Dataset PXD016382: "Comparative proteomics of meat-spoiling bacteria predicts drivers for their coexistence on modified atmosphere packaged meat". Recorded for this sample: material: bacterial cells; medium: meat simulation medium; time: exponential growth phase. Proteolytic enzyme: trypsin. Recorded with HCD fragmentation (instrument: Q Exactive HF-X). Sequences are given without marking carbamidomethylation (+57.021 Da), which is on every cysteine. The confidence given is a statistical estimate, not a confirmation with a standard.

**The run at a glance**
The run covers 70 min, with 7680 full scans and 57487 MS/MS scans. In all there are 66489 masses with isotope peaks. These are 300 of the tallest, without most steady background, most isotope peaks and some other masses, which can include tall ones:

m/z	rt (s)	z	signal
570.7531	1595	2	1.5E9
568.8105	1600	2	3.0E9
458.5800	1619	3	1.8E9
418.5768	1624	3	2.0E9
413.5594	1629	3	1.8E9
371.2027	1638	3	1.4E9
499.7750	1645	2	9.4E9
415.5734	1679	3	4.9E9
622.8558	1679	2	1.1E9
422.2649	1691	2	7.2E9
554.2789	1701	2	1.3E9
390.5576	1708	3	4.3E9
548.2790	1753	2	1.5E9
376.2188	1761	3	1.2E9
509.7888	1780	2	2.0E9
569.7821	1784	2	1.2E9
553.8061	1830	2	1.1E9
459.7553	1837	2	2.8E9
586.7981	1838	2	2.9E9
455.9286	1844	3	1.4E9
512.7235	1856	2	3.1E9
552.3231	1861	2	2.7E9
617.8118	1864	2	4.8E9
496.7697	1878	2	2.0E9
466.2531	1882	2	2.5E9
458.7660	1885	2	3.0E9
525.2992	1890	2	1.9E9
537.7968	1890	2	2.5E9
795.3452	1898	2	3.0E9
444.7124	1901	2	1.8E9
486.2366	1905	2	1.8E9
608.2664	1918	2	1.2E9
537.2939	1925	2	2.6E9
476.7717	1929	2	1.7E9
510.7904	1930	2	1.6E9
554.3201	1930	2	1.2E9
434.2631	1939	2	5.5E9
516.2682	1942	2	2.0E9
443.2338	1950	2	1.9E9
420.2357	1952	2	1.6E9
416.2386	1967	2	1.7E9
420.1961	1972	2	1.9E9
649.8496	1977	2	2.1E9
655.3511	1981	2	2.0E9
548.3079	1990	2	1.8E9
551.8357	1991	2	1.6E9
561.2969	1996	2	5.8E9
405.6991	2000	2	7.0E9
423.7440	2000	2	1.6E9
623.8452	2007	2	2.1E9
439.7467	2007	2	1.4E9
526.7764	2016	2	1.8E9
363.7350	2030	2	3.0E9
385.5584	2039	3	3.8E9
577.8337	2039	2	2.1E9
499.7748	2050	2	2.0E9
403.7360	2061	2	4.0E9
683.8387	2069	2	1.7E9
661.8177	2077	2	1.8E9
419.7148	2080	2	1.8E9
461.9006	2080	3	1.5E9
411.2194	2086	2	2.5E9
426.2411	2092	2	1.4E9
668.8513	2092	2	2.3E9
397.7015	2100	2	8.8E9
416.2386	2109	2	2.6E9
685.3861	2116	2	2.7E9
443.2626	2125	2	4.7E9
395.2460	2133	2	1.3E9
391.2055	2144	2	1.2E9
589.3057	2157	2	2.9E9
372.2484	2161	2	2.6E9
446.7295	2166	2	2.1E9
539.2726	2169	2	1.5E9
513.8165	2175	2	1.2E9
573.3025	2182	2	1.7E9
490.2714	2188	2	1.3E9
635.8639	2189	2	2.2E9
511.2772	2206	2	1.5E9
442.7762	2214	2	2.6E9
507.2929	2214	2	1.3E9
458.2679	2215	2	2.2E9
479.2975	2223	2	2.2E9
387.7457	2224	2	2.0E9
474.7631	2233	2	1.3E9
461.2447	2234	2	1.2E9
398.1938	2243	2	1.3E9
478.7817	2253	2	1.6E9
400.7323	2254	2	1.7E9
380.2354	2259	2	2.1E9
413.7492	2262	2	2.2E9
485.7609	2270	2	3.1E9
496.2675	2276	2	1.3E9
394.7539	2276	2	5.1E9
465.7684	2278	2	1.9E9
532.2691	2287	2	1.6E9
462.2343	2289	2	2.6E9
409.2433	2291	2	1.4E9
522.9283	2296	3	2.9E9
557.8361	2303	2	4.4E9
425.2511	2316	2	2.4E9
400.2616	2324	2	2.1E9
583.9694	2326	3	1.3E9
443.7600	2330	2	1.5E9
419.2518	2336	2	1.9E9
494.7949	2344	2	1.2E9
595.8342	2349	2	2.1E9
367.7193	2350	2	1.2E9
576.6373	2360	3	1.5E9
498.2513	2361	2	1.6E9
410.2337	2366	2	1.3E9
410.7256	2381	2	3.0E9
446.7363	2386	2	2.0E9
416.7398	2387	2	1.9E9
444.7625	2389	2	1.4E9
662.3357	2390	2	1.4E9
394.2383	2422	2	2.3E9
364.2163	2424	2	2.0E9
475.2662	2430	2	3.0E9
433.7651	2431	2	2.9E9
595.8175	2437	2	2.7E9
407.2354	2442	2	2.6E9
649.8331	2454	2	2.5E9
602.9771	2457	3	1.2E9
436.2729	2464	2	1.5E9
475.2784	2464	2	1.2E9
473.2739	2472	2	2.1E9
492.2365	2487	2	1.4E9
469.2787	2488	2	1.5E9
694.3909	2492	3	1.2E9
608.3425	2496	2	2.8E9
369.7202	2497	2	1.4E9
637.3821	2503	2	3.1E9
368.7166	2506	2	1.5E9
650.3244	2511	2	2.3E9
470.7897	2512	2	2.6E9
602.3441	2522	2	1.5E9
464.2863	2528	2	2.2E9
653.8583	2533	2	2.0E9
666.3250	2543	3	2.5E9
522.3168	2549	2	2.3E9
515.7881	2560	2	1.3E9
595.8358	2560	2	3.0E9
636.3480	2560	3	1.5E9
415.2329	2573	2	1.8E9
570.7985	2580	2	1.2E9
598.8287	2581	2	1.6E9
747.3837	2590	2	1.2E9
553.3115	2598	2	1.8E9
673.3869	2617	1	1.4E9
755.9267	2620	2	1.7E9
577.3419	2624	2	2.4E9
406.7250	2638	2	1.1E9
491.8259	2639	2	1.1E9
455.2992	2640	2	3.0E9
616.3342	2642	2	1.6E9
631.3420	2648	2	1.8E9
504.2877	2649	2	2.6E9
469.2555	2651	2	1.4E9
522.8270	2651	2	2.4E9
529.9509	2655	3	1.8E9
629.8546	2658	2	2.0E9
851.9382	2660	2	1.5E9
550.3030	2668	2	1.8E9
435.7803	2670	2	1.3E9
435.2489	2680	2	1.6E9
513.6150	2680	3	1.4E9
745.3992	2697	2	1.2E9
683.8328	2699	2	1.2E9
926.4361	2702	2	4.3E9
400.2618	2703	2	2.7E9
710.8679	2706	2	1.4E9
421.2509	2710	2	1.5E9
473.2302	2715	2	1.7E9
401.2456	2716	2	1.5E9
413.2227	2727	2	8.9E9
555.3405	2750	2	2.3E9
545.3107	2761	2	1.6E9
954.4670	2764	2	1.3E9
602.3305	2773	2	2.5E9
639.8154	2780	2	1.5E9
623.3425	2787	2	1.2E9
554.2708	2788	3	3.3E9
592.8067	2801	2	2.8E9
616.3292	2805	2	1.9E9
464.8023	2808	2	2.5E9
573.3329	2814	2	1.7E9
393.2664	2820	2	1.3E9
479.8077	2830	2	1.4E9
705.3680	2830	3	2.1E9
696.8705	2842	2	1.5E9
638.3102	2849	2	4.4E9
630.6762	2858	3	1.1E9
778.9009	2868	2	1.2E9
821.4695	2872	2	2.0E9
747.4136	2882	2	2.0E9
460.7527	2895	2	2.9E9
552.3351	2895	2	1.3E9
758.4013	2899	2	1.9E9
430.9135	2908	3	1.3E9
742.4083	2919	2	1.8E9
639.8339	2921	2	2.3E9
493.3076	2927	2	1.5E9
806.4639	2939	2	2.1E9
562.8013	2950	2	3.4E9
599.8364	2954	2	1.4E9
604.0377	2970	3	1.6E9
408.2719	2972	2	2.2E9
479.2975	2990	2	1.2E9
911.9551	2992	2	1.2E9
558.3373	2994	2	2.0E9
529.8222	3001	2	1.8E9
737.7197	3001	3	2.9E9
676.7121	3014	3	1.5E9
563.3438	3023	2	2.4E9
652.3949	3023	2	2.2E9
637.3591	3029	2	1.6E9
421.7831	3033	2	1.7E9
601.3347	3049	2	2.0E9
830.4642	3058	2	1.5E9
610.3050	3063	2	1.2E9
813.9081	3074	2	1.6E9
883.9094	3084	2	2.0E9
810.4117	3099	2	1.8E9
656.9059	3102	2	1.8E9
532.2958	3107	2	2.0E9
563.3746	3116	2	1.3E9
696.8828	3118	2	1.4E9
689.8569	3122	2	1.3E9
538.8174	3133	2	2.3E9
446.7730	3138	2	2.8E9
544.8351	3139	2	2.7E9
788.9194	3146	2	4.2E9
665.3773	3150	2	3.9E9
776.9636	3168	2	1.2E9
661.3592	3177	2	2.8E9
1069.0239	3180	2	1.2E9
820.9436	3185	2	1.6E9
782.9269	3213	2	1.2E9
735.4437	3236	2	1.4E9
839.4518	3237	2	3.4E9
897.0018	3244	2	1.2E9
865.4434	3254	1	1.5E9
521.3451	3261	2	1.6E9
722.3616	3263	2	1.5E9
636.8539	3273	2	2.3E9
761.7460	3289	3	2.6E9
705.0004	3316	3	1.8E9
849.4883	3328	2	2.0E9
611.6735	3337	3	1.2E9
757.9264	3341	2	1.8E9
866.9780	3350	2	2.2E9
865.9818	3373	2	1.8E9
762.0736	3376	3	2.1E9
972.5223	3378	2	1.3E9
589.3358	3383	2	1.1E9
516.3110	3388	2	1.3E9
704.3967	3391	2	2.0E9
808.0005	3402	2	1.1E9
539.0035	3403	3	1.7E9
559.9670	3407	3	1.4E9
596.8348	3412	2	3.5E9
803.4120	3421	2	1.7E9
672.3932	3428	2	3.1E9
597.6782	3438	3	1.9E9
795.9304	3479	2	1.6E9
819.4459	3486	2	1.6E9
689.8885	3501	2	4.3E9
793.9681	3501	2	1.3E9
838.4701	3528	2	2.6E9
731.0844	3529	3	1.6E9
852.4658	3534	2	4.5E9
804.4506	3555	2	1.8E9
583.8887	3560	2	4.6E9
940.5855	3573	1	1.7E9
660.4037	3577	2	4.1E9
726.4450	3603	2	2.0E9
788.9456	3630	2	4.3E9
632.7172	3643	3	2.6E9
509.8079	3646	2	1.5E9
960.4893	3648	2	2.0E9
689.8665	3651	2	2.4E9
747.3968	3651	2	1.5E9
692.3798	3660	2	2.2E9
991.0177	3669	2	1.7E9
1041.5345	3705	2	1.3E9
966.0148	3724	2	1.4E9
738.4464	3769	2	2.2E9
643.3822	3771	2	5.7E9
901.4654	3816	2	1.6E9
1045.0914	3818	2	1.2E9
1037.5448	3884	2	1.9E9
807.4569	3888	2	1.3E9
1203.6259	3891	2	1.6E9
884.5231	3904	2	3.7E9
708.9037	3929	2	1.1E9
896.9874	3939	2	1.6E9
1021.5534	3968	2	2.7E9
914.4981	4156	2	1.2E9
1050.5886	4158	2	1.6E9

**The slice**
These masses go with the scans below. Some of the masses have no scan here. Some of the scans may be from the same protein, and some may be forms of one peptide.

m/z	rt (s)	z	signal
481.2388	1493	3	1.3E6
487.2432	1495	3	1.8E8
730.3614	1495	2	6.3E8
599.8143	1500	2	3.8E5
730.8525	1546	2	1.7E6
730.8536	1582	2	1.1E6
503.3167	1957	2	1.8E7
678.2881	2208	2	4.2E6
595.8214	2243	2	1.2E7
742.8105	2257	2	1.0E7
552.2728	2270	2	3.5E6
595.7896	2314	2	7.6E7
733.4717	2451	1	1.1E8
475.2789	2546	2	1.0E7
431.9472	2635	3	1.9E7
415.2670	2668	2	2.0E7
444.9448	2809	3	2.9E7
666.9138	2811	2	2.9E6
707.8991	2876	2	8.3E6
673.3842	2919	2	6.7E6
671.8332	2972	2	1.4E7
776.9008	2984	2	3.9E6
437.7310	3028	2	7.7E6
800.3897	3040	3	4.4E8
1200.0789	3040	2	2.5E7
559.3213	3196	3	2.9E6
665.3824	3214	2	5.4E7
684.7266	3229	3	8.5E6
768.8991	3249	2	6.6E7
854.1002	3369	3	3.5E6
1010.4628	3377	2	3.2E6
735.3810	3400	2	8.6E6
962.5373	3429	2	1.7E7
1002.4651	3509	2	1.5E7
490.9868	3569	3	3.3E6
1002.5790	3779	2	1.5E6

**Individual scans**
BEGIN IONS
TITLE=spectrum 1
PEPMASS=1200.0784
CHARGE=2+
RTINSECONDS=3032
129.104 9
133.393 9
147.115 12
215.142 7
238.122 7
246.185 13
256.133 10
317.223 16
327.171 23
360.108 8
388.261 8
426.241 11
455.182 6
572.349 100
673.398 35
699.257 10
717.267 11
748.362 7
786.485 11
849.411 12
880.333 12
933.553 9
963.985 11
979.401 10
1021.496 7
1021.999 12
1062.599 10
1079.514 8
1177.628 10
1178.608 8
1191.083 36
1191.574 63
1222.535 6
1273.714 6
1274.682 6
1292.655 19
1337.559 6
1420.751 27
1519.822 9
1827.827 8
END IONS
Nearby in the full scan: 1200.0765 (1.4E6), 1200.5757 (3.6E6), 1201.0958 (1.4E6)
First choice: ELDDEDYVKDDEFLTPSAAVK, high
Source protein: DNA-directed RNA polymerase subunit beta (rpoB, A0A1D2JV75)
Identified fragments: 129.104 y1-18, 147.115 y1, 215.142 a2, 238.122 int(PSA-18), 246.185 y2, 256.133 int(PSA), 317.223 y3, 327.171 int(PSAA), 360.108 int(DDE), 388.261 y4, 426.241 int(PSAAV), 455.182 b4-18, 572.349 y6, 673.398 y7, 699.257 b6-18, 717.267 b6, 786.485 y8, 880.333 b7, 933.553 y9, 963.985 y17(2+), 979.401 b8, 1021.496 y18(2+), 1021.999 y18(2+) iso1, 1062.599 y10, 1177.628 y11, 1191.083 parent-18(2+), 1191.574 parent-17(2+), 1222.535 b10, 1292.655 y12, 1337.559 b11, 1420.751 y13, 1519.822 y14

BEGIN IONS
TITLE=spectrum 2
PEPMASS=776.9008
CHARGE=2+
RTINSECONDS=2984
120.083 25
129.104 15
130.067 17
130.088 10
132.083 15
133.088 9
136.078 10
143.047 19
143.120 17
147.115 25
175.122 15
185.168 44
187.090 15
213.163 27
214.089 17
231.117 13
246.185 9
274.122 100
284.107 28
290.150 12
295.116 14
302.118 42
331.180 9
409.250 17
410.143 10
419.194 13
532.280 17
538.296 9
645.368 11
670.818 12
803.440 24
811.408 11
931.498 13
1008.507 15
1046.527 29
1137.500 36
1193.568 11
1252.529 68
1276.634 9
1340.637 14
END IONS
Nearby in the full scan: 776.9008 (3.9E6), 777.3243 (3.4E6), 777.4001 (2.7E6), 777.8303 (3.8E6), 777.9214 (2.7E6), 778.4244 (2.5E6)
First choice: VIFM(ox)DQGTILEDR, high
Source protein: Amino acid ABC transporter ATP-binding protein (glnQ, A0A1D2KR30)
Identified fragments: 120.083 immonium F, 175.122 y1, 185.168 a2, 213.163 b2, 290.150 y2, 410.143 int(FM(ox)D), 419.194 y3, 532.280 y4, 645.368 y5, 670.818 y11(2+), 803.440 y7, 931.498 y8, 1046.527 y9, 1193.568 y10, 1276.634 y11-64, 1340.637 y11

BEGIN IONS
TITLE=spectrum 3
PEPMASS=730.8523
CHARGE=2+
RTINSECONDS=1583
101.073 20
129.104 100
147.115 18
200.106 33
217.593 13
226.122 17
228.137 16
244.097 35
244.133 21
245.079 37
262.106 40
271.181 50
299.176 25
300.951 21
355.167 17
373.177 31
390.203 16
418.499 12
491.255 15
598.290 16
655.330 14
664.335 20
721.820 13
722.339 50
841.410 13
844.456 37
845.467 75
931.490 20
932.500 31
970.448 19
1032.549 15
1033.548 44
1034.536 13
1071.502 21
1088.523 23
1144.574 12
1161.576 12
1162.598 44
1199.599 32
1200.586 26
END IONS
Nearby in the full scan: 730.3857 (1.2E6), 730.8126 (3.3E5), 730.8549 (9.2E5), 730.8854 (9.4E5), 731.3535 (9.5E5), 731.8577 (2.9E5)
First choice: KDEPIQ(deam)EETKQD, fairly high
Source protein: DNA-directed RNA polymerase subunit beta (rpoB, A0A1D2JV75)
Identified fragments: 101.073 immonium Q, 226.122 b2-18, 244.097 y2-18, 244.133 b2, 245.079 y2-17, 262.106 y2, 355.167 b3-18, 373.177 b3, 390.203 y3, 491.255 y4, 655.330 b11-18(2+), 664.335 b11(2+), 722.339 parent-17(2+), 841.410 b7, 970.448 b8, 1071.502 b9, 1088.523 y9, 1199.599 b10

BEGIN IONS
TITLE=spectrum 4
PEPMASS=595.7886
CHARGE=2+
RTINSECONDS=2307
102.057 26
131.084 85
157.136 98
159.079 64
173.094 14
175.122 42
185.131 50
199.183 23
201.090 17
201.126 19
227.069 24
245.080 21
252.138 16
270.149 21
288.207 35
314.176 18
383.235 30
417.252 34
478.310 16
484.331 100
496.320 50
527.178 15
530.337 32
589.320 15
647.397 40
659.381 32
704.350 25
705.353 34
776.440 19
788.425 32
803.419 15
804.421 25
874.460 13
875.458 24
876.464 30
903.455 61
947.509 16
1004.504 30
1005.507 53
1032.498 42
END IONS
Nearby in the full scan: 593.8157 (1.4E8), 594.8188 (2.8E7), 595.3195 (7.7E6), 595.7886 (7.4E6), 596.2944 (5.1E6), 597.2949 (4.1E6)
First choice: SAEDEEIELR, high
Source protein: DNA-directed RNA polymerase subunit beta (rpoB, A0A1D2JV75)
Identified fragments: 102.057 immonium E, 131.084 a2, 159.079 b2, 175.122 y1, 288.207 y2, 417.252 y3, 530.337 y4, 659.381 y5, 788.425 y6, 903.455 y7, 1032.498 y8

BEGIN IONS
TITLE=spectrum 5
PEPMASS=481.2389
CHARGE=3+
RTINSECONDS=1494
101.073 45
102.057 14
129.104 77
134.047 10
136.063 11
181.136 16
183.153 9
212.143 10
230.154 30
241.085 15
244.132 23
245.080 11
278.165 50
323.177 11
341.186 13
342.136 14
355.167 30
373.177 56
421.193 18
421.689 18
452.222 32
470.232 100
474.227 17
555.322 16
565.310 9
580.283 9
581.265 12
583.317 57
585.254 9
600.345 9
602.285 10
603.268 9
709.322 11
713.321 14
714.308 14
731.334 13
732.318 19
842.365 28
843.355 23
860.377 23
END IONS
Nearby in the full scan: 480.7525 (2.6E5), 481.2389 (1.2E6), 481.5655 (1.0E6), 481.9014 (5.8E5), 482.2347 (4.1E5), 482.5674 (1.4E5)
First choice: KDEPIQEET(-h2o)KQD, very low; or KDEPIQEE(-h2o)TKQD, very low; or KDEPIQE(-h2o)ETKQD, very low
The fragments leave the site open.
Source protein: DNA-directed RNA polymerase subunit beta (rpoB, A0A1D2JV75)
Identified fragments for the first candidate: 101.073 immonium Q, 102.057 immonium E, 134.047 y1, 212.143 int(T(-h2o)K), 244.132 b2, 245.080 y2-17, 323.177 int(ET(-h2o)K-18), 341.186 int(ET(-h2o)K), 342.136 int(DEP), 355.167 b3-18, 373.177 b3, 421.193 y7-18(2+), 421.689 y7-17(2+), 452.222 b4-18, 470.232 b4, 555.322 a5, 565.310 b5-18, 583.317 b5, 585.254 y5-17, 602.285 y5, 713.321 y6-18, 714.308 y6-17, 731.334 y6, 842.365 y7-17

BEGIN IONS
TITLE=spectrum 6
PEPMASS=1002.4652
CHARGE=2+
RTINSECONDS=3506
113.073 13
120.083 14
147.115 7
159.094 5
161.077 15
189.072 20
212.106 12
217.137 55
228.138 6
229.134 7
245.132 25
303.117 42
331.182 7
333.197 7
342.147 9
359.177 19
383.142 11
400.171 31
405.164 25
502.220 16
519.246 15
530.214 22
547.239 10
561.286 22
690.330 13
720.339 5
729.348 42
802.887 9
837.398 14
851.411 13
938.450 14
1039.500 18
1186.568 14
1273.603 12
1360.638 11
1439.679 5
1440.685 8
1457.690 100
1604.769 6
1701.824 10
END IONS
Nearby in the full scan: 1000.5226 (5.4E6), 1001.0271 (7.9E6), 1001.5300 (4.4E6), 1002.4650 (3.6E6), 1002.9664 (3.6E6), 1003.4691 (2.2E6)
First choice: GMNPFPSSFTTFEGGNWK, high
Source protein: Methionyl-tRNA formyltransferase (fmt, A0A1D2JXB8)
Identified fragments: 120.083 immonium F, 147.115 y1, 159.094 immonium W, 161.077 a2, 189.072 b2, 212.106 int(NP), 217.137 int(PF-28), 245.132 int(PF), 303.117 b3, 333.197 y2, 359.177 int(NPF), 383.142 b4-17, 400.171 b4, 519.246 a5, 530.214 b5-17, 547.239 b5, 561.286 y5, 690.330 y6, 720.339 y13-18(2+), 729.348 y13(2+), 802.887 y14(2+), 837.398 y7, 851.411 y15(2+), 938.450 y8, 1039.500 y9, 1186.568 y10, 1273.603 y11, 1360.638 y12, 1439.679 y13-18, 1440.685 y13-18 iso1, 1457.690 y13, 1604.769 y14, 1701.824 y15

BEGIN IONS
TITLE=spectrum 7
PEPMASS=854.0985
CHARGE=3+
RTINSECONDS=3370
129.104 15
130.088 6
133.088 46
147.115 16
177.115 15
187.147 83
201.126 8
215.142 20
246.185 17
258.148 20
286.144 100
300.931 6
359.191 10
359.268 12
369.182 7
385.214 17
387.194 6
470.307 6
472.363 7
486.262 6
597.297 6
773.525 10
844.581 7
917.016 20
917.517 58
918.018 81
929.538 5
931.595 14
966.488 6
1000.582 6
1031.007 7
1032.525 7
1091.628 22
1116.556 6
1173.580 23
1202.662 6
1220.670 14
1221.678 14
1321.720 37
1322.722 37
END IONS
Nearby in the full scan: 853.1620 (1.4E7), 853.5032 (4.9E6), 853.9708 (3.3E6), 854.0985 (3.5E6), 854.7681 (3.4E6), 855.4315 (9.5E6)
First choice: TIN(deam)GLEEISSGHLLVNDYDLNDK, low
Source protein: Amino acid ABC transporter ATP-binding protein (glnQ, A0A1D2KR30), if the peptide is right
Identified fragments: 129.104 y1-18, 130.088 y1-17, 147.115 y1, 187.147 a2, 215.142 b2, 286.144 int(IN(deam)G), 369.182 b4-18, 387.194 b4, 966.488 y17(2+), 1031.007 y18(2+), 1173.580 y21(2+)

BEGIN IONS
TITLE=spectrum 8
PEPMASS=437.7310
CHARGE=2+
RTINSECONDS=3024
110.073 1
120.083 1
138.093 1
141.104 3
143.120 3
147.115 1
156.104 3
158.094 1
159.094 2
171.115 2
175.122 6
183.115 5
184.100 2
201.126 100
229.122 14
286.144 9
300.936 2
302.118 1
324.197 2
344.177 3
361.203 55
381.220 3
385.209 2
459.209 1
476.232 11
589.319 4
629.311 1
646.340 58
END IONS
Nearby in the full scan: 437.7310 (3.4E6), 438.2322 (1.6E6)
First choice: DLGIDWR, high
Source protein: Deoxyribodipyrimidine photo-lyase (CNY62_02955, A0A1D2L5Q7)
Identified fragments: 143.120 int(LG-28), 158.094 y1-17, 159.094 immonium W, 171.115 int(LG), 175.122 y1, 201.126 a2, 229.122 b2, 286.144 b3, 302.118 int(DW), 344.177 y2-17, 361.203 y2, 381.220 b4-18, 459.209 y3-17, 476.232 y3, 589.319 y4, 629.311 y5-17, 646.340 y5

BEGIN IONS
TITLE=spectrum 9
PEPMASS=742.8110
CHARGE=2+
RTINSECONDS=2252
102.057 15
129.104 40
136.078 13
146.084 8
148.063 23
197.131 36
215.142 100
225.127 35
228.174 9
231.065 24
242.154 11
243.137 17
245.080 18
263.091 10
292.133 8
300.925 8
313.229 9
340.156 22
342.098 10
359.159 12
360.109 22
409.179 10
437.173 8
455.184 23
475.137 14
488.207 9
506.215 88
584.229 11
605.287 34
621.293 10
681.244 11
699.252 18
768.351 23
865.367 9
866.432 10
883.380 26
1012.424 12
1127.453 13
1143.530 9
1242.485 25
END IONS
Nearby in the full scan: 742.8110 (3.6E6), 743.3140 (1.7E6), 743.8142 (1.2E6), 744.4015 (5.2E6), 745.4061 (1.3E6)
Relative to scan 1, the neutral mass is about 914.53 Da lighter. Moved by the same mass: scan 1's y10 to 148.063 (y1 here), y11 to 263.091 (y2 here), y13 to 506.215 (y4 here), y14 to 605.287 (y5 here).
First choice: ELDDEDYVKDDE, high
Source protein: DNA-directed RNA polymerase subunit beta (rpoB, A0A1D2JV75)
Identified fragments: 102.057 a1, 136.078 immonium Y, 148.063 y1, 215.142 a2, 225.127 b2-18, 228.174 int(VK), 231.065 int(DD), 243.137 b2, 245.080 y2-18, 263.091 y2, 340.156 b3-18, 359.159 int(KDD), 360.109 y3-18, 455.184 b4-18, 475.137 int(DDED), 488.207 y4-18, 506.215 y4, 584.229 b5-18, 605.287 y5, 699.252 b6-18, 768.351 y6, 865.367 y7-18, 883.380 y7, 1012.424 y8, 1127.453 y9, 1242.485 y10

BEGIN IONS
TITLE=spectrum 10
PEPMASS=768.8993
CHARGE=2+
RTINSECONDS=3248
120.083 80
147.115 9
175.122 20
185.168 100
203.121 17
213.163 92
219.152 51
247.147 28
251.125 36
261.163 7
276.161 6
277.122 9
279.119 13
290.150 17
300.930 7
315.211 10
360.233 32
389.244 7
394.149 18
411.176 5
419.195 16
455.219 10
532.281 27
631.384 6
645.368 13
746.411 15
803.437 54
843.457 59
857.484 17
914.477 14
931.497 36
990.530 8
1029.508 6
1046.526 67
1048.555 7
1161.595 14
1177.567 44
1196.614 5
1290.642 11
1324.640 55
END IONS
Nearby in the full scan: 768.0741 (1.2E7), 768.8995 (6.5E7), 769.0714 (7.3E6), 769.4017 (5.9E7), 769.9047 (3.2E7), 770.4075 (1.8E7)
Compared with scan 2, the neutral mass is about 16.00 Da lighter. Recurring here: scan 2's y1, y2, y3, y4, y5, y7, y8 and y9. Shifted by that mass: that scan's y10 to 1177.567, y11 to 1324.640.
First choice: VIFMDQGTILEDR, high
Source protein: Amino acid ABC transporter ATP-binding protein (glnQ, A0A1D2KR30)
Identified fragments: 120.083 immonium F, 175.122 y1, 185.168 a2, 213.163 b2, 251.125 int(FM-28), 261.163 int(IF), 279.119 int(FM), 290.150 y2, 360.233 b3, 394.149 int(FMD), 419.195 y3, 532.281 y4, 645.368 y5, 746.411 y6, 803.437 y7, 914.477 y8-17, 931.497 y8, 1029.508 y9-17, 1046.526 y9, 1177.567 y10, 1324.640 y11

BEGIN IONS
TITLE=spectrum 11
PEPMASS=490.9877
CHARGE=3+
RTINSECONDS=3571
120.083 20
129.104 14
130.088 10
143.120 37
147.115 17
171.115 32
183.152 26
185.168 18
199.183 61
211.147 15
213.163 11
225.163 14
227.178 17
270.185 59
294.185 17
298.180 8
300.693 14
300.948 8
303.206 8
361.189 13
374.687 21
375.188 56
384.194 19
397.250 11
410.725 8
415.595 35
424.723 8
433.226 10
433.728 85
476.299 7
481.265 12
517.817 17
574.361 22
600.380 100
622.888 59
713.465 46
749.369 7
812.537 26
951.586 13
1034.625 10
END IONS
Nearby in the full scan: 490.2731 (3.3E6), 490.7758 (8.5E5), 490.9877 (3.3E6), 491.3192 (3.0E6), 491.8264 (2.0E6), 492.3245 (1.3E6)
First choice: LLPLLNRPFIFK, fairly high
Source protein: Saccharopine dehydrogenase NADP binding domain-containing protein (CNY62_00770, A0A1D2L6B2)
Identified fragments: 120.083 immonium F, 129.104 y1-18, 130.088 y1-17, 147.115 y1, 199.183 a2, 227.178 b2, 294.185 y2, 415.595 y10(3+), 517.817 y8(2+), 574.361 y9(2+), 622.888 y10(2+), 1034.625 y8

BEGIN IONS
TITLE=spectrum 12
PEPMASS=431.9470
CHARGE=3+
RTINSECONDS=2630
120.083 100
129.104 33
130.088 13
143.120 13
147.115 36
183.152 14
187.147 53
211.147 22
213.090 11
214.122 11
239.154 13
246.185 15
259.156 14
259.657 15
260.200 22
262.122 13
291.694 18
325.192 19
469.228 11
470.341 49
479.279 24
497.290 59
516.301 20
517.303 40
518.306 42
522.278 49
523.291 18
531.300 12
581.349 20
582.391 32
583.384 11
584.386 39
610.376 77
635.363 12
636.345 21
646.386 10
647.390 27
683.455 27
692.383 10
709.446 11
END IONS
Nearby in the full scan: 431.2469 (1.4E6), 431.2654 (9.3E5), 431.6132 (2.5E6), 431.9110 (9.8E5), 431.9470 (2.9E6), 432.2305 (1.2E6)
First choice: no confident match

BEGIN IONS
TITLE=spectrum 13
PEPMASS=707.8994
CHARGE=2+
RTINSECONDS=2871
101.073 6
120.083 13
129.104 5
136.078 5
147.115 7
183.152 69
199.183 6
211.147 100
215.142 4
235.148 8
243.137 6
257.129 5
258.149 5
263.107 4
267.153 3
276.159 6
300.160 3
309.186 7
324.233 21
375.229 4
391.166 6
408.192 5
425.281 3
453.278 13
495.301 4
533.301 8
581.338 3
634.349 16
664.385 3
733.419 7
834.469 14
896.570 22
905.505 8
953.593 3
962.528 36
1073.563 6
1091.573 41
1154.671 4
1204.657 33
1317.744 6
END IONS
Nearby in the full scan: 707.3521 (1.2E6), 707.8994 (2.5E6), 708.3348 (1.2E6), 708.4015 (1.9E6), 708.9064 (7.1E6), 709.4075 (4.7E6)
First choice: FDQQPALAAAIAAK, fairly high
Source protein: Deoxyribodipyrimidine photo-lyase (CNY62_02955, A0A1D2L5Q7)
Identified fragments: 101.073 immonium Q, 120.083 immonium F, 129.104 y1-18, 147.115 y1, 263.107 b2, 391.166 b3, 896.570 y10

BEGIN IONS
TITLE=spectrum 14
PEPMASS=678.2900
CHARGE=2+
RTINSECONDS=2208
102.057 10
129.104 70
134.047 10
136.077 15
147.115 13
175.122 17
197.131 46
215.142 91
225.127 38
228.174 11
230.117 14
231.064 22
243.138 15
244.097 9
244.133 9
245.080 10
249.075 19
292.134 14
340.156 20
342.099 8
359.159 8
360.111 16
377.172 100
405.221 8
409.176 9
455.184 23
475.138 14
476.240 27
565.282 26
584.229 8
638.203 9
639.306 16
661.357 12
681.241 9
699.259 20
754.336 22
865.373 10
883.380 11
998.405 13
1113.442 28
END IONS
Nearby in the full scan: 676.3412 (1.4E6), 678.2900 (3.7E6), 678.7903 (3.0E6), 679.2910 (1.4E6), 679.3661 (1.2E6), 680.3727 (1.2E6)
Relative to scan 9, the neutral mass is about 129.04 Da lighter. Shared peaks include that scan's b2. Moved by the same mass: scan 9's y2 to 134.047 (y1 here), y4 to 377.172 (y3 here), y5 to 476.240 (y4 here), y6 to 639.306 (y5 here), y7 to 754.336 (y6 here).
First choice: ELDDEDYVKDD, high
Source protein: DNA-directed RNA polymerase subunit beta (rpoB, A0A1D2JV75)
Identified fragments: 102.057 a1, 134.047 y1, 136.077 immonium Y, 215.142 a2, 225.127 b2-18, 228.174 int(VK), 231.064 y2-18, 243.138 b2, 244.133 int(KD), 245.080 int(DE), 249.075 y2, 340.156 b3-18, 342.099 int(DDE-18), 359.159 y3-18, 360.111 int(DDE), 377.172 y3, 455.184 b4-18, 475.138 int(DDED), 476.240 y4, 584.229 b5-18, 639.306 y5, 699.259 b6-18, 754.336 y6, 865.373 y7-18, 883.380 y7, 998.405 y8, 1113.442 y9

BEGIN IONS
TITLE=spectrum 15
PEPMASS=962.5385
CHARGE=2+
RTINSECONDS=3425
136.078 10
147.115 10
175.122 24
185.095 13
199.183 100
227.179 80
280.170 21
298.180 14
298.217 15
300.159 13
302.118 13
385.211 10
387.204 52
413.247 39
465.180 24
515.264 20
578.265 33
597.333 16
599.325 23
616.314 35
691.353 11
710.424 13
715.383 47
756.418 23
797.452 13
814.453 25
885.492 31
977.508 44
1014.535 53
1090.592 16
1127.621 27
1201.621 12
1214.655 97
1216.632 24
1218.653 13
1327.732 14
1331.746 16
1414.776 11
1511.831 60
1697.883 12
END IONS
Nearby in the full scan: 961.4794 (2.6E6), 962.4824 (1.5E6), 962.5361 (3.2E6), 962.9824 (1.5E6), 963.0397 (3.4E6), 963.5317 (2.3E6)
First choice: LIADPSISIEAVVTQPDR, high
Source protein: Methionyl-tRNA formyltransferase (fmt, A0A1D2JXB8)
Identified fragments: 175.122 y1, 185.095 int(PS), 199.183 a2, 227.179 b2, 280.170 int(PSI-18), 298.180 int(PSI), 298.217 b3, 300.159 int(IAD), 385.211 int(PSIS), 387.204 y3, 413.247 b4, 515.264 y4, 597.333 b6, 616.314 y5, 710.424 b7, 715.383 y6, 756.418 y14(2+), 797.452 b8, 814.453 y7, 885.492 y8, 1014.535 y9, 1127.621 y10, 1214.655 y11, 1327.732 y12, 1414.776 y13, 1511.831 y14, 1697.883 y16

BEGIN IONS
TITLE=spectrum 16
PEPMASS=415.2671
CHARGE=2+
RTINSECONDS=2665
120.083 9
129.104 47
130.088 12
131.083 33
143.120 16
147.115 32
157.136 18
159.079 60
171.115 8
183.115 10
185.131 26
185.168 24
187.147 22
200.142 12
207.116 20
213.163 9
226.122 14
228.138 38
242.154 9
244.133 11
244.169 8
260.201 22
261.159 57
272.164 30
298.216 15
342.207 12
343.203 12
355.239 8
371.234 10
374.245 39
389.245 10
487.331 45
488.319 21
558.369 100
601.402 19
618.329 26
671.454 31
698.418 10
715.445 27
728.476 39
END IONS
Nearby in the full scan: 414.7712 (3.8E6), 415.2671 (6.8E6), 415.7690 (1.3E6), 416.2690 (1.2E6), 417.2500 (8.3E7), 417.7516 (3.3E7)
First choice: TGLALLNK, high
Source protein: Amino acid ABC transporter ATP-binding protein (glnQ, A0A1D2KR30)
Identified fragments: 129.104 y1-18, 130.088 y1-17, 131.083 a2, 143.120 int(GL-28), 147.115 y1, 157.136 int(LA-28), 159.079 b2, 171.115 int(GL), 185.131 int(LA), 200.142 int(LN-28), 228.138 int(LN), 242.154 int(GLA), 244.133 y2-17, 244.169 y4(2+), 261.159 y2, 272.164 b3, 298.216 int(LAL), 343.203 b4, 355.239 int(GLAL), 374.245 y3, 487.331 y4, 558.369 y5, 671.454 y6, 728.476 y7

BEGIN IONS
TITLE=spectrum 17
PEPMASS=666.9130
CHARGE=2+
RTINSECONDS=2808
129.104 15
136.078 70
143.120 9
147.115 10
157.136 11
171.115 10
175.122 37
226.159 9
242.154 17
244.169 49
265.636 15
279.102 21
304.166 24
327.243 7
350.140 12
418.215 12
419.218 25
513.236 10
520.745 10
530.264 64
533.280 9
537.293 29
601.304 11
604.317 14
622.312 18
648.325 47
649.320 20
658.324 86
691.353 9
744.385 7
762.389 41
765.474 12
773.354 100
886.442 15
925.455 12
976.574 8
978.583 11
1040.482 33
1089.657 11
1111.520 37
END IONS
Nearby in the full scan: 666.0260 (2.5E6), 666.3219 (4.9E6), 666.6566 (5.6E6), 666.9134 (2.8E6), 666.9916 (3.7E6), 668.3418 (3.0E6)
First choice: LGAINVHASLLPK, fairly high
Source protein: Methionyl-tRNA formyltransferase (fmt, A0A1D2JXB8)
Identified fragments: 129.104 y1-18, 143.120 a2, 147.115 y1, 171.115 b2, 226.159 y2-18, 242.154 b3, 244.169 y2, 765.474 y7, 976.574 b10, 978.583 y9, 1089.657 b11
Probably co-isolated: KGFAEASAYDAIDGAPEER [z=3] - 175.122 y1, 304.166 y2, 530.264 y4, 533.280 b5, 601.304 y5, 604.317 b6, 658.324 y6, 691.353 b7, 762.389 b8, 773.354 y7, 886.442 y8, 925.455 b9, 1040.482 b10, 1111.520 b11

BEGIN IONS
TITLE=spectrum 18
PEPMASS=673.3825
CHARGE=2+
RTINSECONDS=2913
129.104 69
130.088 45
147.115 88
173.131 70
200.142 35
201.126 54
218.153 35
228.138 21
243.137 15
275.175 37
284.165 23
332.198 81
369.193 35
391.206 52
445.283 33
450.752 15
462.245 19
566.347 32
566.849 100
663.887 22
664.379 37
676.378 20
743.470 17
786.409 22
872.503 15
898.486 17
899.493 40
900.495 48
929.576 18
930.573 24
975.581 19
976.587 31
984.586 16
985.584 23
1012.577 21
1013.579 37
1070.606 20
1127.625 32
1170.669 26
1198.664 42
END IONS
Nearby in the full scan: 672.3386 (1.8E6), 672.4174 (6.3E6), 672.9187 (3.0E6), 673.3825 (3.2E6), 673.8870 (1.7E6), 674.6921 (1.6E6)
First choice: TVLENITLAPM(ox)K, fairly high
Source protein: Amino acid ABC transporter ATP-binding protein (glnQ, A0A1D2KR30)
Identified fragments: 129.104 y1-18, 130.088 y1-17, 147.115 y1, 173.131 a2, 201.126 b2, 391.206 y3, 462.245 y4, 664.379 parent-18(2+), 676.378 y6, 1127.625 y10-18

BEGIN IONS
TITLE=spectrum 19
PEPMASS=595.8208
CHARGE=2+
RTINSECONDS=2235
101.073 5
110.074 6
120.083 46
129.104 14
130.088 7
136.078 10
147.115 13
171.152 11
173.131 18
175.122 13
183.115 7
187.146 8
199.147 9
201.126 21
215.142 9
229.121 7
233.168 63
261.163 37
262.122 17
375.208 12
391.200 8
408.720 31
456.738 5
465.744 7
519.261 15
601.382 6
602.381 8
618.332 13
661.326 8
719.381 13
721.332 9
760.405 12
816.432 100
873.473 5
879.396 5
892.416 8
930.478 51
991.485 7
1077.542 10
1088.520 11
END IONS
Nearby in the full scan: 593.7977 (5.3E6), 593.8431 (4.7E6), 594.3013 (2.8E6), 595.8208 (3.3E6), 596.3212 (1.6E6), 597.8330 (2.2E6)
First choice: IFNPTVQSER, high
Source protein: Deoxyribodipyrimidine photo-lyase (CNY62_02955, A0A1D2L5Q7)
Identified fragments: 101.073 immonium Q, 120.083 immonium F, 173.131 int(TV-28), 175.122 y1, 183.115 int(TV-18), 201.126 int(TV), 233.168 a2, 261.163 b2, 262.122 int(FN), 375.208 b3, 391.200 y3, 408.720 y7(2+), 456.738 y8-18(2+), 465.744 y8(2+), 519.261 y4, 618.332 y5, 719.381 y6, 816.432 y7, 930.478 y8, 1077.542 y9

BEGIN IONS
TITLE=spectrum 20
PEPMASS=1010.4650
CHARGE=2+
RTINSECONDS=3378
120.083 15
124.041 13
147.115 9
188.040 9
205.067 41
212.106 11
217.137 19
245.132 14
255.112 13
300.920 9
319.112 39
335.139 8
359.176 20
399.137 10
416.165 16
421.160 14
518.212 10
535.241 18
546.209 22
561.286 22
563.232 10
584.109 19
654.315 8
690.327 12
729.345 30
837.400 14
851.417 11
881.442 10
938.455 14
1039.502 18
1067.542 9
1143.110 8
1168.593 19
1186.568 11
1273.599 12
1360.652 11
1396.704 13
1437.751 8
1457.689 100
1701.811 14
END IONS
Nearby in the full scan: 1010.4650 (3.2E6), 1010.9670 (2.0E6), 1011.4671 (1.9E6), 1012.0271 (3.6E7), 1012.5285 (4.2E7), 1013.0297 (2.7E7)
Compared with scan 6, the neutral mass is about 16.00 Da heavier. Recurring here: that scan's y8, y9, y10, y11, y13, y13(2+), y15 and y15(2+). Shifted by that mass: that scan's b2 to 205.067, b3 to 319.112, b4 to 416.165, b5 to 563.232.
First choice: GM(ox)NPFPSSFTTFEGGNWK, high
Source protein: Methionyl-tRNA formyltransferase (fmt, A0A1D2JXB8)
Identified fragments: 120.083 immonium F, 147.115 y1, 205.067 b2, 212.106 int(NP), 217.137 int(PF-28), 245.132 int(PF), 255.112 b3-64, 319.112 b3, 359.176 int(NPF), 399.137 b4-17, 416.165 b4, 535.241 a5, 546.209 b5-17, 561.286 y5, 563.232 b5, 690.327 y6, 729.345 y13(2+), 837.400 y7, 851.417 y15(2+), 938.455 y8, 1039.502 y9, 1186.568 y10, 1273.599 y11, 1457.689 y13, 1701.811 y15

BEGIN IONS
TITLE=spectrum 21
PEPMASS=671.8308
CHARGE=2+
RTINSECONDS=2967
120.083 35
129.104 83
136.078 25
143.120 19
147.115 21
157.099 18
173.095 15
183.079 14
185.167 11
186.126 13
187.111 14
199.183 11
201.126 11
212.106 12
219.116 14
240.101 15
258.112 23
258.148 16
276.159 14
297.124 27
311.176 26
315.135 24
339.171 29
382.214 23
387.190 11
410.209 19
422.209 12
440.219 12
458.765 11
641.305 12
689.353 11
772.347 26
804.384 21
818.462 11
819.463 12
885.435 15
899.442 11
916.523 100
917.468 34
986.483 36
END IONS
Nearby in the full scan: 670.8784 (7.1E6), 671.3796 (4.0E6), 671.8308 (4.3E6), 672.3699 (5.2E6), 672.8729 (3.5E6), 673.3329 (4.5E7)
First choice: EAGVTIMYMAEK, high
Source protein: Methionyl-tRNA formyltransferase (fmt, A0A1D2JXB8)
Identified fragments: 129.104 y1-18, 136.078 immonium Y, 147.115 y1, 173.095 a2, 183.079 b2-18, 240.101 b3-18, 258.112 b3, 258.148 y2-18, 276.159 y2, 339.171 b4-18, 440.219 b5-18, 641.305 y5, 772.347 y6, 885.435 y7, 986.483 y8

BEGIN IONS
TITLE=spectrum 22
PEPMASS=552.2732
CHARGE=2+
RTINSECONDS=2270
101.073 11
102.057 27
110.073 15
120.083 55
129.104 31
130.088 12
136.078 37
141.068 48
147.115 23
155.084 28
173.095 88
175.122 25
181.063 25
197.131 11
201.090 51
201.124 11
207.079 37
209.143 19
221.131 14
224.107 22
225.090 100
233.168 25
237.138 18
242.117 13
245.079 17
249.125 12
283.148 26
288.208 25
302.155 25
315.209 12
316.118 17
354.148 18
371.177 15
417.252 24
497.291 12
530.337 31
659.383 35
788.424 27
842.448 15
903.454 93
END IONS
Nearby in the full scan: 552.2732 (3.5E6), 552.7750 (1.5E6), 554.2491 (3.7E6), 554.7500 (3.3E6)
Relative to scan 4, the neutral mass is about 87.03 Da lighter. Shared peaks include scan 4's y1, y2, y3, y4, y5, y6 and y7.
First choice: AEDEEIELR, high
Source protein: DNA-directed RNA polymerase subunit beta (rpoB, A0A1D2JV75)
Identified fragments: 102.057 immonium E, 173.095 a2, 175.122 y1, 201.090 b2, 288.208 y2, 316.118 b3, 417.252 y3, 530.337 y4, 659.383 y5, 788.424 y6, 903.454 y7

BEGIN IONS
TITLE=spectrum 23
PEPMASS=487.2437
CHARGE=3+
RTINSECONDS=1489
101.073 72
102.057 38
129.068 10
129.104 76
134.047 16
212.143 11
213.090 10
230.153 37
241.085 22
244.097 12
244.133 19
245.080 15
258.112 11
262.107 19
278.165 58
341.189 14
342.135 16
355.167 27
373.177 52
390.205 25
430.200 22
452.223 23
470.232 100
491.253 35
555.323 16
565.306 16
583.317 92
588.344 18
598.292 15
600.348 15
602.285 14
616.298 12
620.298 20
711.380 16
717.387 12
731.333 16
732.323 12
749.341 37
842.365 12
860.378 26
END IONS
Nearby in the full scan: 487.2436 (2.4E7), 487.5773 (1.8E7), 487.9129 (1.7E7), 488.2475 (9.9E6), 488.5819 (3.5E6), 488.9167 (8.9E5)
Against scan 3, the neutral mass is about 0.98 Da lighter. Shared peaks include that scan's b2, b3, y2, y3 and y4.
First choice: KDEPIQEETKQD, high
Source protein: DNA-directed RNA polymerase subunit beta (rpoB, A0A1D2JV75)
Identified fragments: 101.073 immonium Q, 102.057 immonium E, 134.047 y1, 212.143 int(TK-18), 230.153 int(TK), 244.097 y2-18, 244.133 b2, 245.080 y2-17, 258.112 int(QE), 262.107 y2, 342.135 int(DEP), 355.167 b3-18, 373.177 b3, 390.205 y3, 430.200 y7-18(2+), 452.223 b4-18, 470.232 b4, 491.253 y4, 555.323 a5, 565.306 b5-18, 583.317 b5, 602.285 y5-18, 620.298 y5, 711.380 b6, 731.333 y6-18, 749.341 y6, 860.378 y7-17

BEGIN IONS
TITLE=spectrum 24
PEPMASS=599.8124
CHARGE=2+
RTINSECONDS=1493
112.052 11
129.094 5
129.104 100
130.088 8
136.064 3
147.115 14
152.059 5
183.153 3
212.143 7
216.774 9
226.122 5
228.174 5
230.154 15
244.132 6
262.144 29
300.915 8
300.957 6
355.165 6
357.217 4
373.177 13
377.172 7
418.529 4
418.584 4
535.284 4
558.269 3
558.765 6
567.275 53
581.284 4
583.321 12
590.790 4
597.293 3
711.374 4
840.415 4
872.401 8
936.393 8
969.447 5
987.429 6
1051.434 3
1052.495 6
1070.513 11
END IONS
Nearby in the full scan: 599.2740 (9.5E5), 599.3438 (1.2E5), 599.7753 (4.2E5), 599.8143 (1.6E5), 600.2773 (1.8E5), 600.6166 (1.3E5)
Compared with scan 23, the neutral mass is about 261.10 Da lighter. Recurring here: that scan's b2, b3, b5 and b6. Moved by the same mass: that scan's y4 to 230.154 (y2 here).
First choice: KDEPIQEET(-h2o)K, fairly high
Source protein: DNA-directed RNA polymerase subunit beta (rpoB, A0A1D2JV75)
Identified fragments: 129.104 y1-18, 130.088 y1-17, 147.115 y1, 212.143 y2-18, 226.122 b2-18, 230.154 y2, 244.132 b2, 355.165 b3-18, 373.177 b3, 583.321 b5, 597.293 int(PIQEE), 711.374 b6, 840.415 b7, 969.447 b8, 1052.495 b9, 1070.513 y9

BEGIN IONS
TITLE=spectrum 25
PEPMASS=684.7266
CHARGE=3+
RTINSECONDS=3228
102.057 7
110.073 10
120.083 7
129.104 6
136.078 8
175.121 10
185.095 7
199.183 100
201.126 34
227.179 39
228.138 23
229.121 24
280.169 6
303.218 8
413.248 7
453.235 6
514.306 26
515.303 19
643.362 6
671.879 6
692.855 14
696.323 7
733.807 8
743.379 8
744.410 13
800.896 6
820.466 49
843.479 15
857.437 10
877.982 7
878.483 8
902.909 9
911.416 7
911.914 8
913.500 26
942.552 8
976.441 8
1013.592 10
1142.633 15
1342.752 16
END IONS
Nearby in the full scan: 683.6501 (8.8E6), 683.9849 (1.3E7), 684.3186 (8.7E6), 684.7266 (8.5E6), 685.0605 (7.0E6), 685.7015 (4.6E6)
Compared with scan 15, this peptide measures about 128.10 Da heavier. Shared peaks include scan 15's b2 and b4. Shifted by that mass: scan 15's y1 to 303.218 (y2 here), y3 to 515.303 (y4 here), y4 to 643.362 (y5 here), y5 to 744.410 (y6 here), y6 to 843.479 (y7 here).
First choice: LIADPSISIEAVVTQPDRK, high
Source protein: Methionyl-tRNA formyltransferase (fmt, A0A1D2JXB8)
Identified fragments: 102.057 immonium E, 129.104 y1-18, 185.095 int(PS), 199.183 a2, 201.126 int(SI), 227.179 b2, 303.218 y2, 413.248 b4, 515.303 y4, 643.362 y5, 671.879 y12(2+), 744.410 y6, 820.466 y15(2+), 843.479 y7, 877.982 y16(2+), 878.483 y16(2+) iso1, 913.500 y17(2+), 942.552 y8, 1013.592 y9, 1142.633 y10, 1342.752 y12

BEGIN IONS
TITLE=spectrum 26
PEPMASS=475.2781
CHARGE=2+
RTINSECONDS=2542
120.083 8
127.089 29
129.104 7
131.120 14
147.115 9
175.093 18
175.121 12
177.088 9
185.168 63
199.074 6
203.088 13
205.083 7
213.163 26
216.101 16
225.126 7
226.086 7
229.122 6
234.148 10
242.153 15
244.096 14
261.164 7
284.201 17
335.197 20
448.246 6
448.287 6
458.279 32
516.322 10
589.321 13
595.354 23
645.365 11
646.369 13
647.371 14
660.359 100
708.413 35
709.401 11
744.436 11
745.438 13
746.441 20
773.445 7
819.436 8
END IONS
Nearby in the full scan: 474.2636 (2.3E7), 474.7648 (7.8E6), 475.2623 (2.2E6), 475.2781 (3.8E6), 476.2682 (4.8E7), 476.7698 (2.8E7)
First choice: IQFITAEK, fairly high
Source protein: Deoxyribodipyrimidine photo-lyase (CNY62_02955, A0A1D2L5Q7)
Identified fragments: 120.083 immonium F, 147.115 y1, 225.126 b2-17, 242.153 b2, 448.246 y4, 819.436 y7-17

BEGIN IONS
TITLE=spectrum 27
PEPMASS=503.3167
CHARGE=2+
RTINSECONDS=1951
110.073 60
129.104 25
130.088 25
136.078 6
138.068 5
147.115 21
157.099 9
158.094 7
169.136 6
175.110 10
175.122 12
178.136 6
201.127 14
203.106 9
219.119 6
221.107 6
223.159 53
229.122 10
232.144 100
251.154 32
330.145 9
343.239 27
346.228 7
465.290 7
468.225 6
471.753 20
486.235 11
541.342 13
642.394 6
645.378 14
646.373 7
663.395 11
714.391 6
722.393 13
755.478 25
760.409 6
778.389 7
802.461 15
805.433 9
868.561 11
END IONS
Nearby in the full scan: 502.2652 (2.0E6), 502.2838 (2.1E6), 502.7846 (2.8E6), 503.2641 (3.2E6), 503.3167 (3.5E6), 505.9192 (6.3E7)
First choice: HILTPTPVK, high
Source protein: Methionyl-tRNA formyltransferase (fmt, A0A1D2JXB8)
Identified fragments: 110.073 immonium H, 129.104 y1-18, 130.088 y1-17, 147.115 y1, 223.159 a2, 251.154 b2, 343.239 y3, 346.228 b3-18, 465.290 b4, 541.342 y5, 642.394 y6, 645.378 b6-18, 663.395 b6, 755.478 y7, 868.561 y8

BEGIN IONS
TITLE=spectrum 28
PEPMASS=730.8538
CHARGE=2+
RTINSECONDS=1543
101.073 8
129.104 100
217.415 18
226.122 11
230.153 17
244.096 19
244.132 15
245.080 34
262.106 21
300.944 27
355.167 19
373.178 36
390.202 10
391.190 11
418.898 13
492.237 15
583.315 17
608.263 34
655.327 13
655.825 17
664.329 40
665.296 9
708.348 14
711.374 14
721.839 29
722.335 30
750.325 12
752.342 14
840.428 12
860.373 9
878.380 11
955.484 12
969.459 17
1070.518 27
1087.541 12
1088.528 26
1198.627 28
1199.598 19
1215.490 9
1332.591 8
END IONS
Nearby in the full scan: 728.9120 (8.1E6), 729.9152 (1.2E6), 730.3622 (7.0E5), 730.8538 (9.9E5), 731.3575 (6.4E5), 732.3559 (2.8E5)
Same precursor as scan 3. A modification may sit on another residue here, which would move the fragments between the two sites. The peaks in common include scan 3's b2, b3, b11(2+) and y9.
First choice: KDEPIQEETKQ(deam)D, low
Source protein: DNA-directed RNA polymerase subunit beta (rpoB, A0A1D2JV75), if the peptide is right
Identified fragments: 101.073 immonium Q, 226.122 b2-18, 230.153 int(TK), 244.132 b2, 245.080 y2-18, 355.167 b3-18, 373.178 b3, 391.190 y3, 492.237 y4, 583.315 b5, 655.327 b11-18(2+), 655.825 b11-17(2+), 664.329 b11(2+), 711.374 b6, 721.839 parent-18(2+), 722.335 parent-17(2+), 750.325 y6, 840.428 b7, 860.373 y7-18, 878.380 y7, 969.459 b8, 1070.518 b9, 1088.528 y9, 1198.627 b10, 1332.591 y11

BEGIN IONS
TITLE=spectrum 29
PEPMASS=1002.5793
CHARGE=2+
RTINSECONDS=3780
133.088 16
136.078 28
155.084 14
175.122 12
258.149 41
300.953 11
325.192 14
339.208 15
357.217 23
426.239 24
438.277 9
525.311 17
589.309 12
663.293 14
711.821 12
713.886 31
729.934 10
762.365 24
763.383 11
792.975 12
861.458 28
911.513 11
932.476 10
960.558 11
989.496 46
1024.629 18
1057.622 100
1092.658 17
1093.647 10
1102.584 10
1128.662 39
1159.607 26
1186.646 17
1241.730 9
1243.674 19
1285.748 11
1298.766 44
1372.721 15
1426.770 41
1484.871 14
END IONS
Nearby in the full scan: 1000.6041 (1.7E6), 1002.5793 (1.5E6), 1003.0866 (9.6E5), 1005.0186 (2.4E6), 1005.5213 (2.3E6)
First choice: SAVVYSVGLAPGLTNLMLAK, fairly high
Source protein: Saccharopine dehydrogenase NADP binding domain-containing protein (CNY62_00770, A0A1D2L6B2)
Identified fragments: 136.078 immonium Y, 258.149 b3, 339.208 b4-18, 357.217 b4, 589.309 b6-18, 960.558 y9, 1057.622 y10, 1128.662 y11, 1241.730 y12, 1298.766 y13, 1484.871 y15

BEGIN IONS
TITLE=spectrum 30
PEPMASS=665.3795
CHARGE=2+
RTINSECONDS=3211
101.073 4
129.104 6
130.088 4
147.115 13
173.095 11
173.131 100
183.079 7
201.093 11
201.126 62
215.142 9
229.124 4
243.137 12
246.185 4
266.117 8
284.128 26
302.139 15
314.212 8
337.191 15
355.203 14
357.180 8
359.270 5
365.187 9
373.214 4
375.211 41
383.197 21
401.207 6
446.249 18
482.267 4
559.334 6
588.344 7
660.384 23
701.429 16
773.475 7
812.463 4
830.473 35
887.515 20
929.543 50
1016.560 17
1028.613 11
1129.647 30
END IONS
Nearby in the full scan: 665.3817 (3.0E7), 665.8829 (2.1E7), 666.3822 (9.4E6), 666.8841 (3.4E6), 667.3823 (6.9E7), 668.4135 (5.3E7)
Relative to scan 18, the neutral mass is about 16.01 Da lighter. The peaks in common include scan 18's b2 and y1. Moved by the same mass: scan 18's y4 to 446.249, y6 to 660.384.
First choice: TVLENITLAPMK, fairly high
Source protein: Amino acid ABC transporter ATP-binding protein (glnQ, A0A1D2KR30)
Identified fragments: 129.104 y1-18, 130.088 y1-17, 147.115 y1, 173.131 a2, 201.126 b2, 215.142 int(IT), 243.137 int(LE), 314.212 b3, 357.180 int(LEN), 375.211 y3, 446.249 y4, 559.334 y5, 660.384 y6, 773.475 y7, 887.515 y8, 1016.560 y9, 1129.647 y10
Probably co-isolated: EATVVELNDLVK [z=2] - 246.185 y2, 302.139 b3, 359.270 y3, 401.207 b4, 588.344 y5, 701.429 y6, 830.473 y7, 929.543 y8, 1028.613 y9

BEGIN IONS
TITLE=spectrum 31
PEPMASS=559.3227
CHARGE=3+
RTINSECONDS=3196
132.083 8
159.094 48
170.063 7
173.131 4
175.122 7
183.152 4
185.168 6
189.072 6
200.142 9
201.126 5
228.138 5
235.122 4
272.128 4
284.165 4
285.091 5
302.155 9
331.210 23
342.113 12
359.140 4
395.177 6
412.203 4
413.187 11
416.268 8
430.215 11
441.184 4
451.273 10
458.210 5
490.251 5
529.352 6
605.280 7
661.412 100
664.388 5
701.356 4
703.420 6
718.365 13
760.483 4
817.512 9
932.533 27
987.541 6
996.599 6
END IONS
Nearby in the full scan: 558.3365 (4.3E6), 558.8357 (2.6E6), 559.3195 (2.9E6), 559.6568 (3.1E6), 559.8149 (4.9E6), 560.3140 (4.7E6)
First choice: NLAPHFPEQLIIAGR, fairly high
Source protein: Saccharopine dehydrogenase NADP binding domain-containing protein (CNY62_00770, A0A1D2L6B2)
Identified fragments: 175.122 y1, 200.142 a2, 228.138 b2, 416.268 y4, 529.352 y5, 996.599 y9

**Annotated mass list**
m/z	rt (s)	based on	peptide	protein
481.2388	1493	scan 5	KDEPIQEET(-h2o)KQD (site uncertain)	rpoB
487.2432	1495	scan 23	KDEPIQEETKQD	rpoB
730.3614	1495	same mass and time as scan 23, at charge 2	KDEPIQEETKQD	rpoB
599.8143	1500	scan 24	KDEPIQEET(-h2o)K	rpoB
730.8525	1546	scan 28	KDEPIQEETKQ(deam)D (uncertain)	rpoB, if the peptide is right
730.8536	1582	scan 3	KDEPIQ(deam)EETKQD	rpoB
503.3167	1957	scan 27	HILTPTPVK	fmt
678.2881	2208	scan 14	ELDDEDYVKDD	rpoB
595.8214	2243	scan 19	IFNPTVQSER	Deoxyribodipyrimidine photo-lyase (A0A1D2L5Q7)
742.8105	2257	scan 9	ELDDEDYVKDDE	rpoB
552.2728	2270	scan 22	AEDEEIELR	rpoB
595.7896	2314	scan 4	SAEDEEIELR	rpoB
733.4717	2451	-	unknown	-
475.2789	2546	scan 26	IQFITAEK	Deoxyribodipyrimidine photo-lyase (A0A1D2L5Q7)
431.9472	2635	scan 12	unknown	-
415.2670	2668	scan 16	TGLALLNK	glnQ
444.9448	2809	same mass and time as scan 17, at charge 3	LGAINVHASLLPK	fmt
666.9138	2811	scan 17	LGAINVHASLLPK	fmt
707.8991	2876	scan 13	FDQQPALAAAIAAK	Deoxyribodipyrimidine photo-lyase (A0A1D2L5Q7)
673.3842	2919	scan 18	TVLENITLAPM(ox)K	glnQ
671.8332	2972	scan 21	EAGVTIMYMAEK	fmt
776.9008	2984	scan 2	VIFM(ox)DQGTILEDR	glnQ
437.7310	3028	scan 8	DLGIDWR	Deoxyribodipyrimidine photo-lyase (A0A1D2L5Q7)
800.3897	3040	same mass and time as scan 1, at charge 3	ELDDEDYVKDDEFLTPSAAVK	rpoB
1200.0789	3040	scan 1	ELDDEDYVKDDEFLTPSAAVK	rpoB
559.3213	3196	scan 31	NLAPHFPEQLIIAGR	Saccharopine dehydrogenase NADP binding domain-containing protein (A0A1D2L6B2)
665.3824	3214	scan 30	TVLENITLAPMK	glnQ
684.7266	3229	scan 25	LIADPSISIEAVVTQPDRK	fmt
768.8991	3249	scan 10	VIFMDQGTILEDR	glnQ
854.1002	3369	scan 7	TIN(deam)GLEEISSGHLLVNDYDLNDK (uncertain)	glnQ, if the peptide is right
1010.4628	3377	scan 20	GM(ox)NPFPSSFTTFEGGNWK	fmt
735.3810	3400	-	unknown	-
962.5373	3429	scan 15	LIADPSISIEAVVTQPDR	fmt
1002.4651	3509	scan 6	GMNPFPSSFTTFEGGNWK	fmt
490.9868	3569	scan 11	LLPLLNRPFIFK	Saccharopine dehydrogenase NADP binding domain-containing protein (A0A1D2L6B2)
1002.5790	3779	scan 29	SAVVYSVGLAPGLTNLMLAK	Saccharopine dehydrogenase NADP binding domain-containing protein (A0A1D2L6B2)

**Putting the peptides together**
- Scans 1, 3, 4, 5, 9, 14, 22, 23 and 24: 7 peptides of DNA-directed RNA polymerase subunit beta (rpoB, A0A1D2JV75). These scans cover residues 1144-1186 of its 1186 residues. Scan 28 may belong here too.
- Scans 2, 10, 16, 18 and 30: 3 peptides of Amino acid ABC transporter ATP-binding protein (glnQ, A0A1D2KR30). These scans cover residues 93-104, 116-123 and 206-218 of its 242 residues. Scan 7 may belong here too.
- Scans 6, 15, 17, 20, 21, 25 and 27: 6 peptides of Methionyl-tRNA formyltransferase (fmt, A0A1D2JXB8). These scans cover residues 20-38, 43-51, 103-115, 132-143 and 228-245 of its 314 residues.
- Scans 8, 13, 19 and 26: 4 peptides of Deoxyribodipyrimidine photo-lyase (CNY62_02955, A0A1D2L5Q7). These scans cover residues 13-26, 167-174, 349-355 and 393-402 of its 460 residues.
- Scans 11, 29 and 31: 3 peptides of Saccharopine dehydrogenase NADP binding domain-containing protein (CNY62_00770, A0A1D2L6B2). These scans cover residues 22-36, 118-137 and 246-257 of its 343 residues.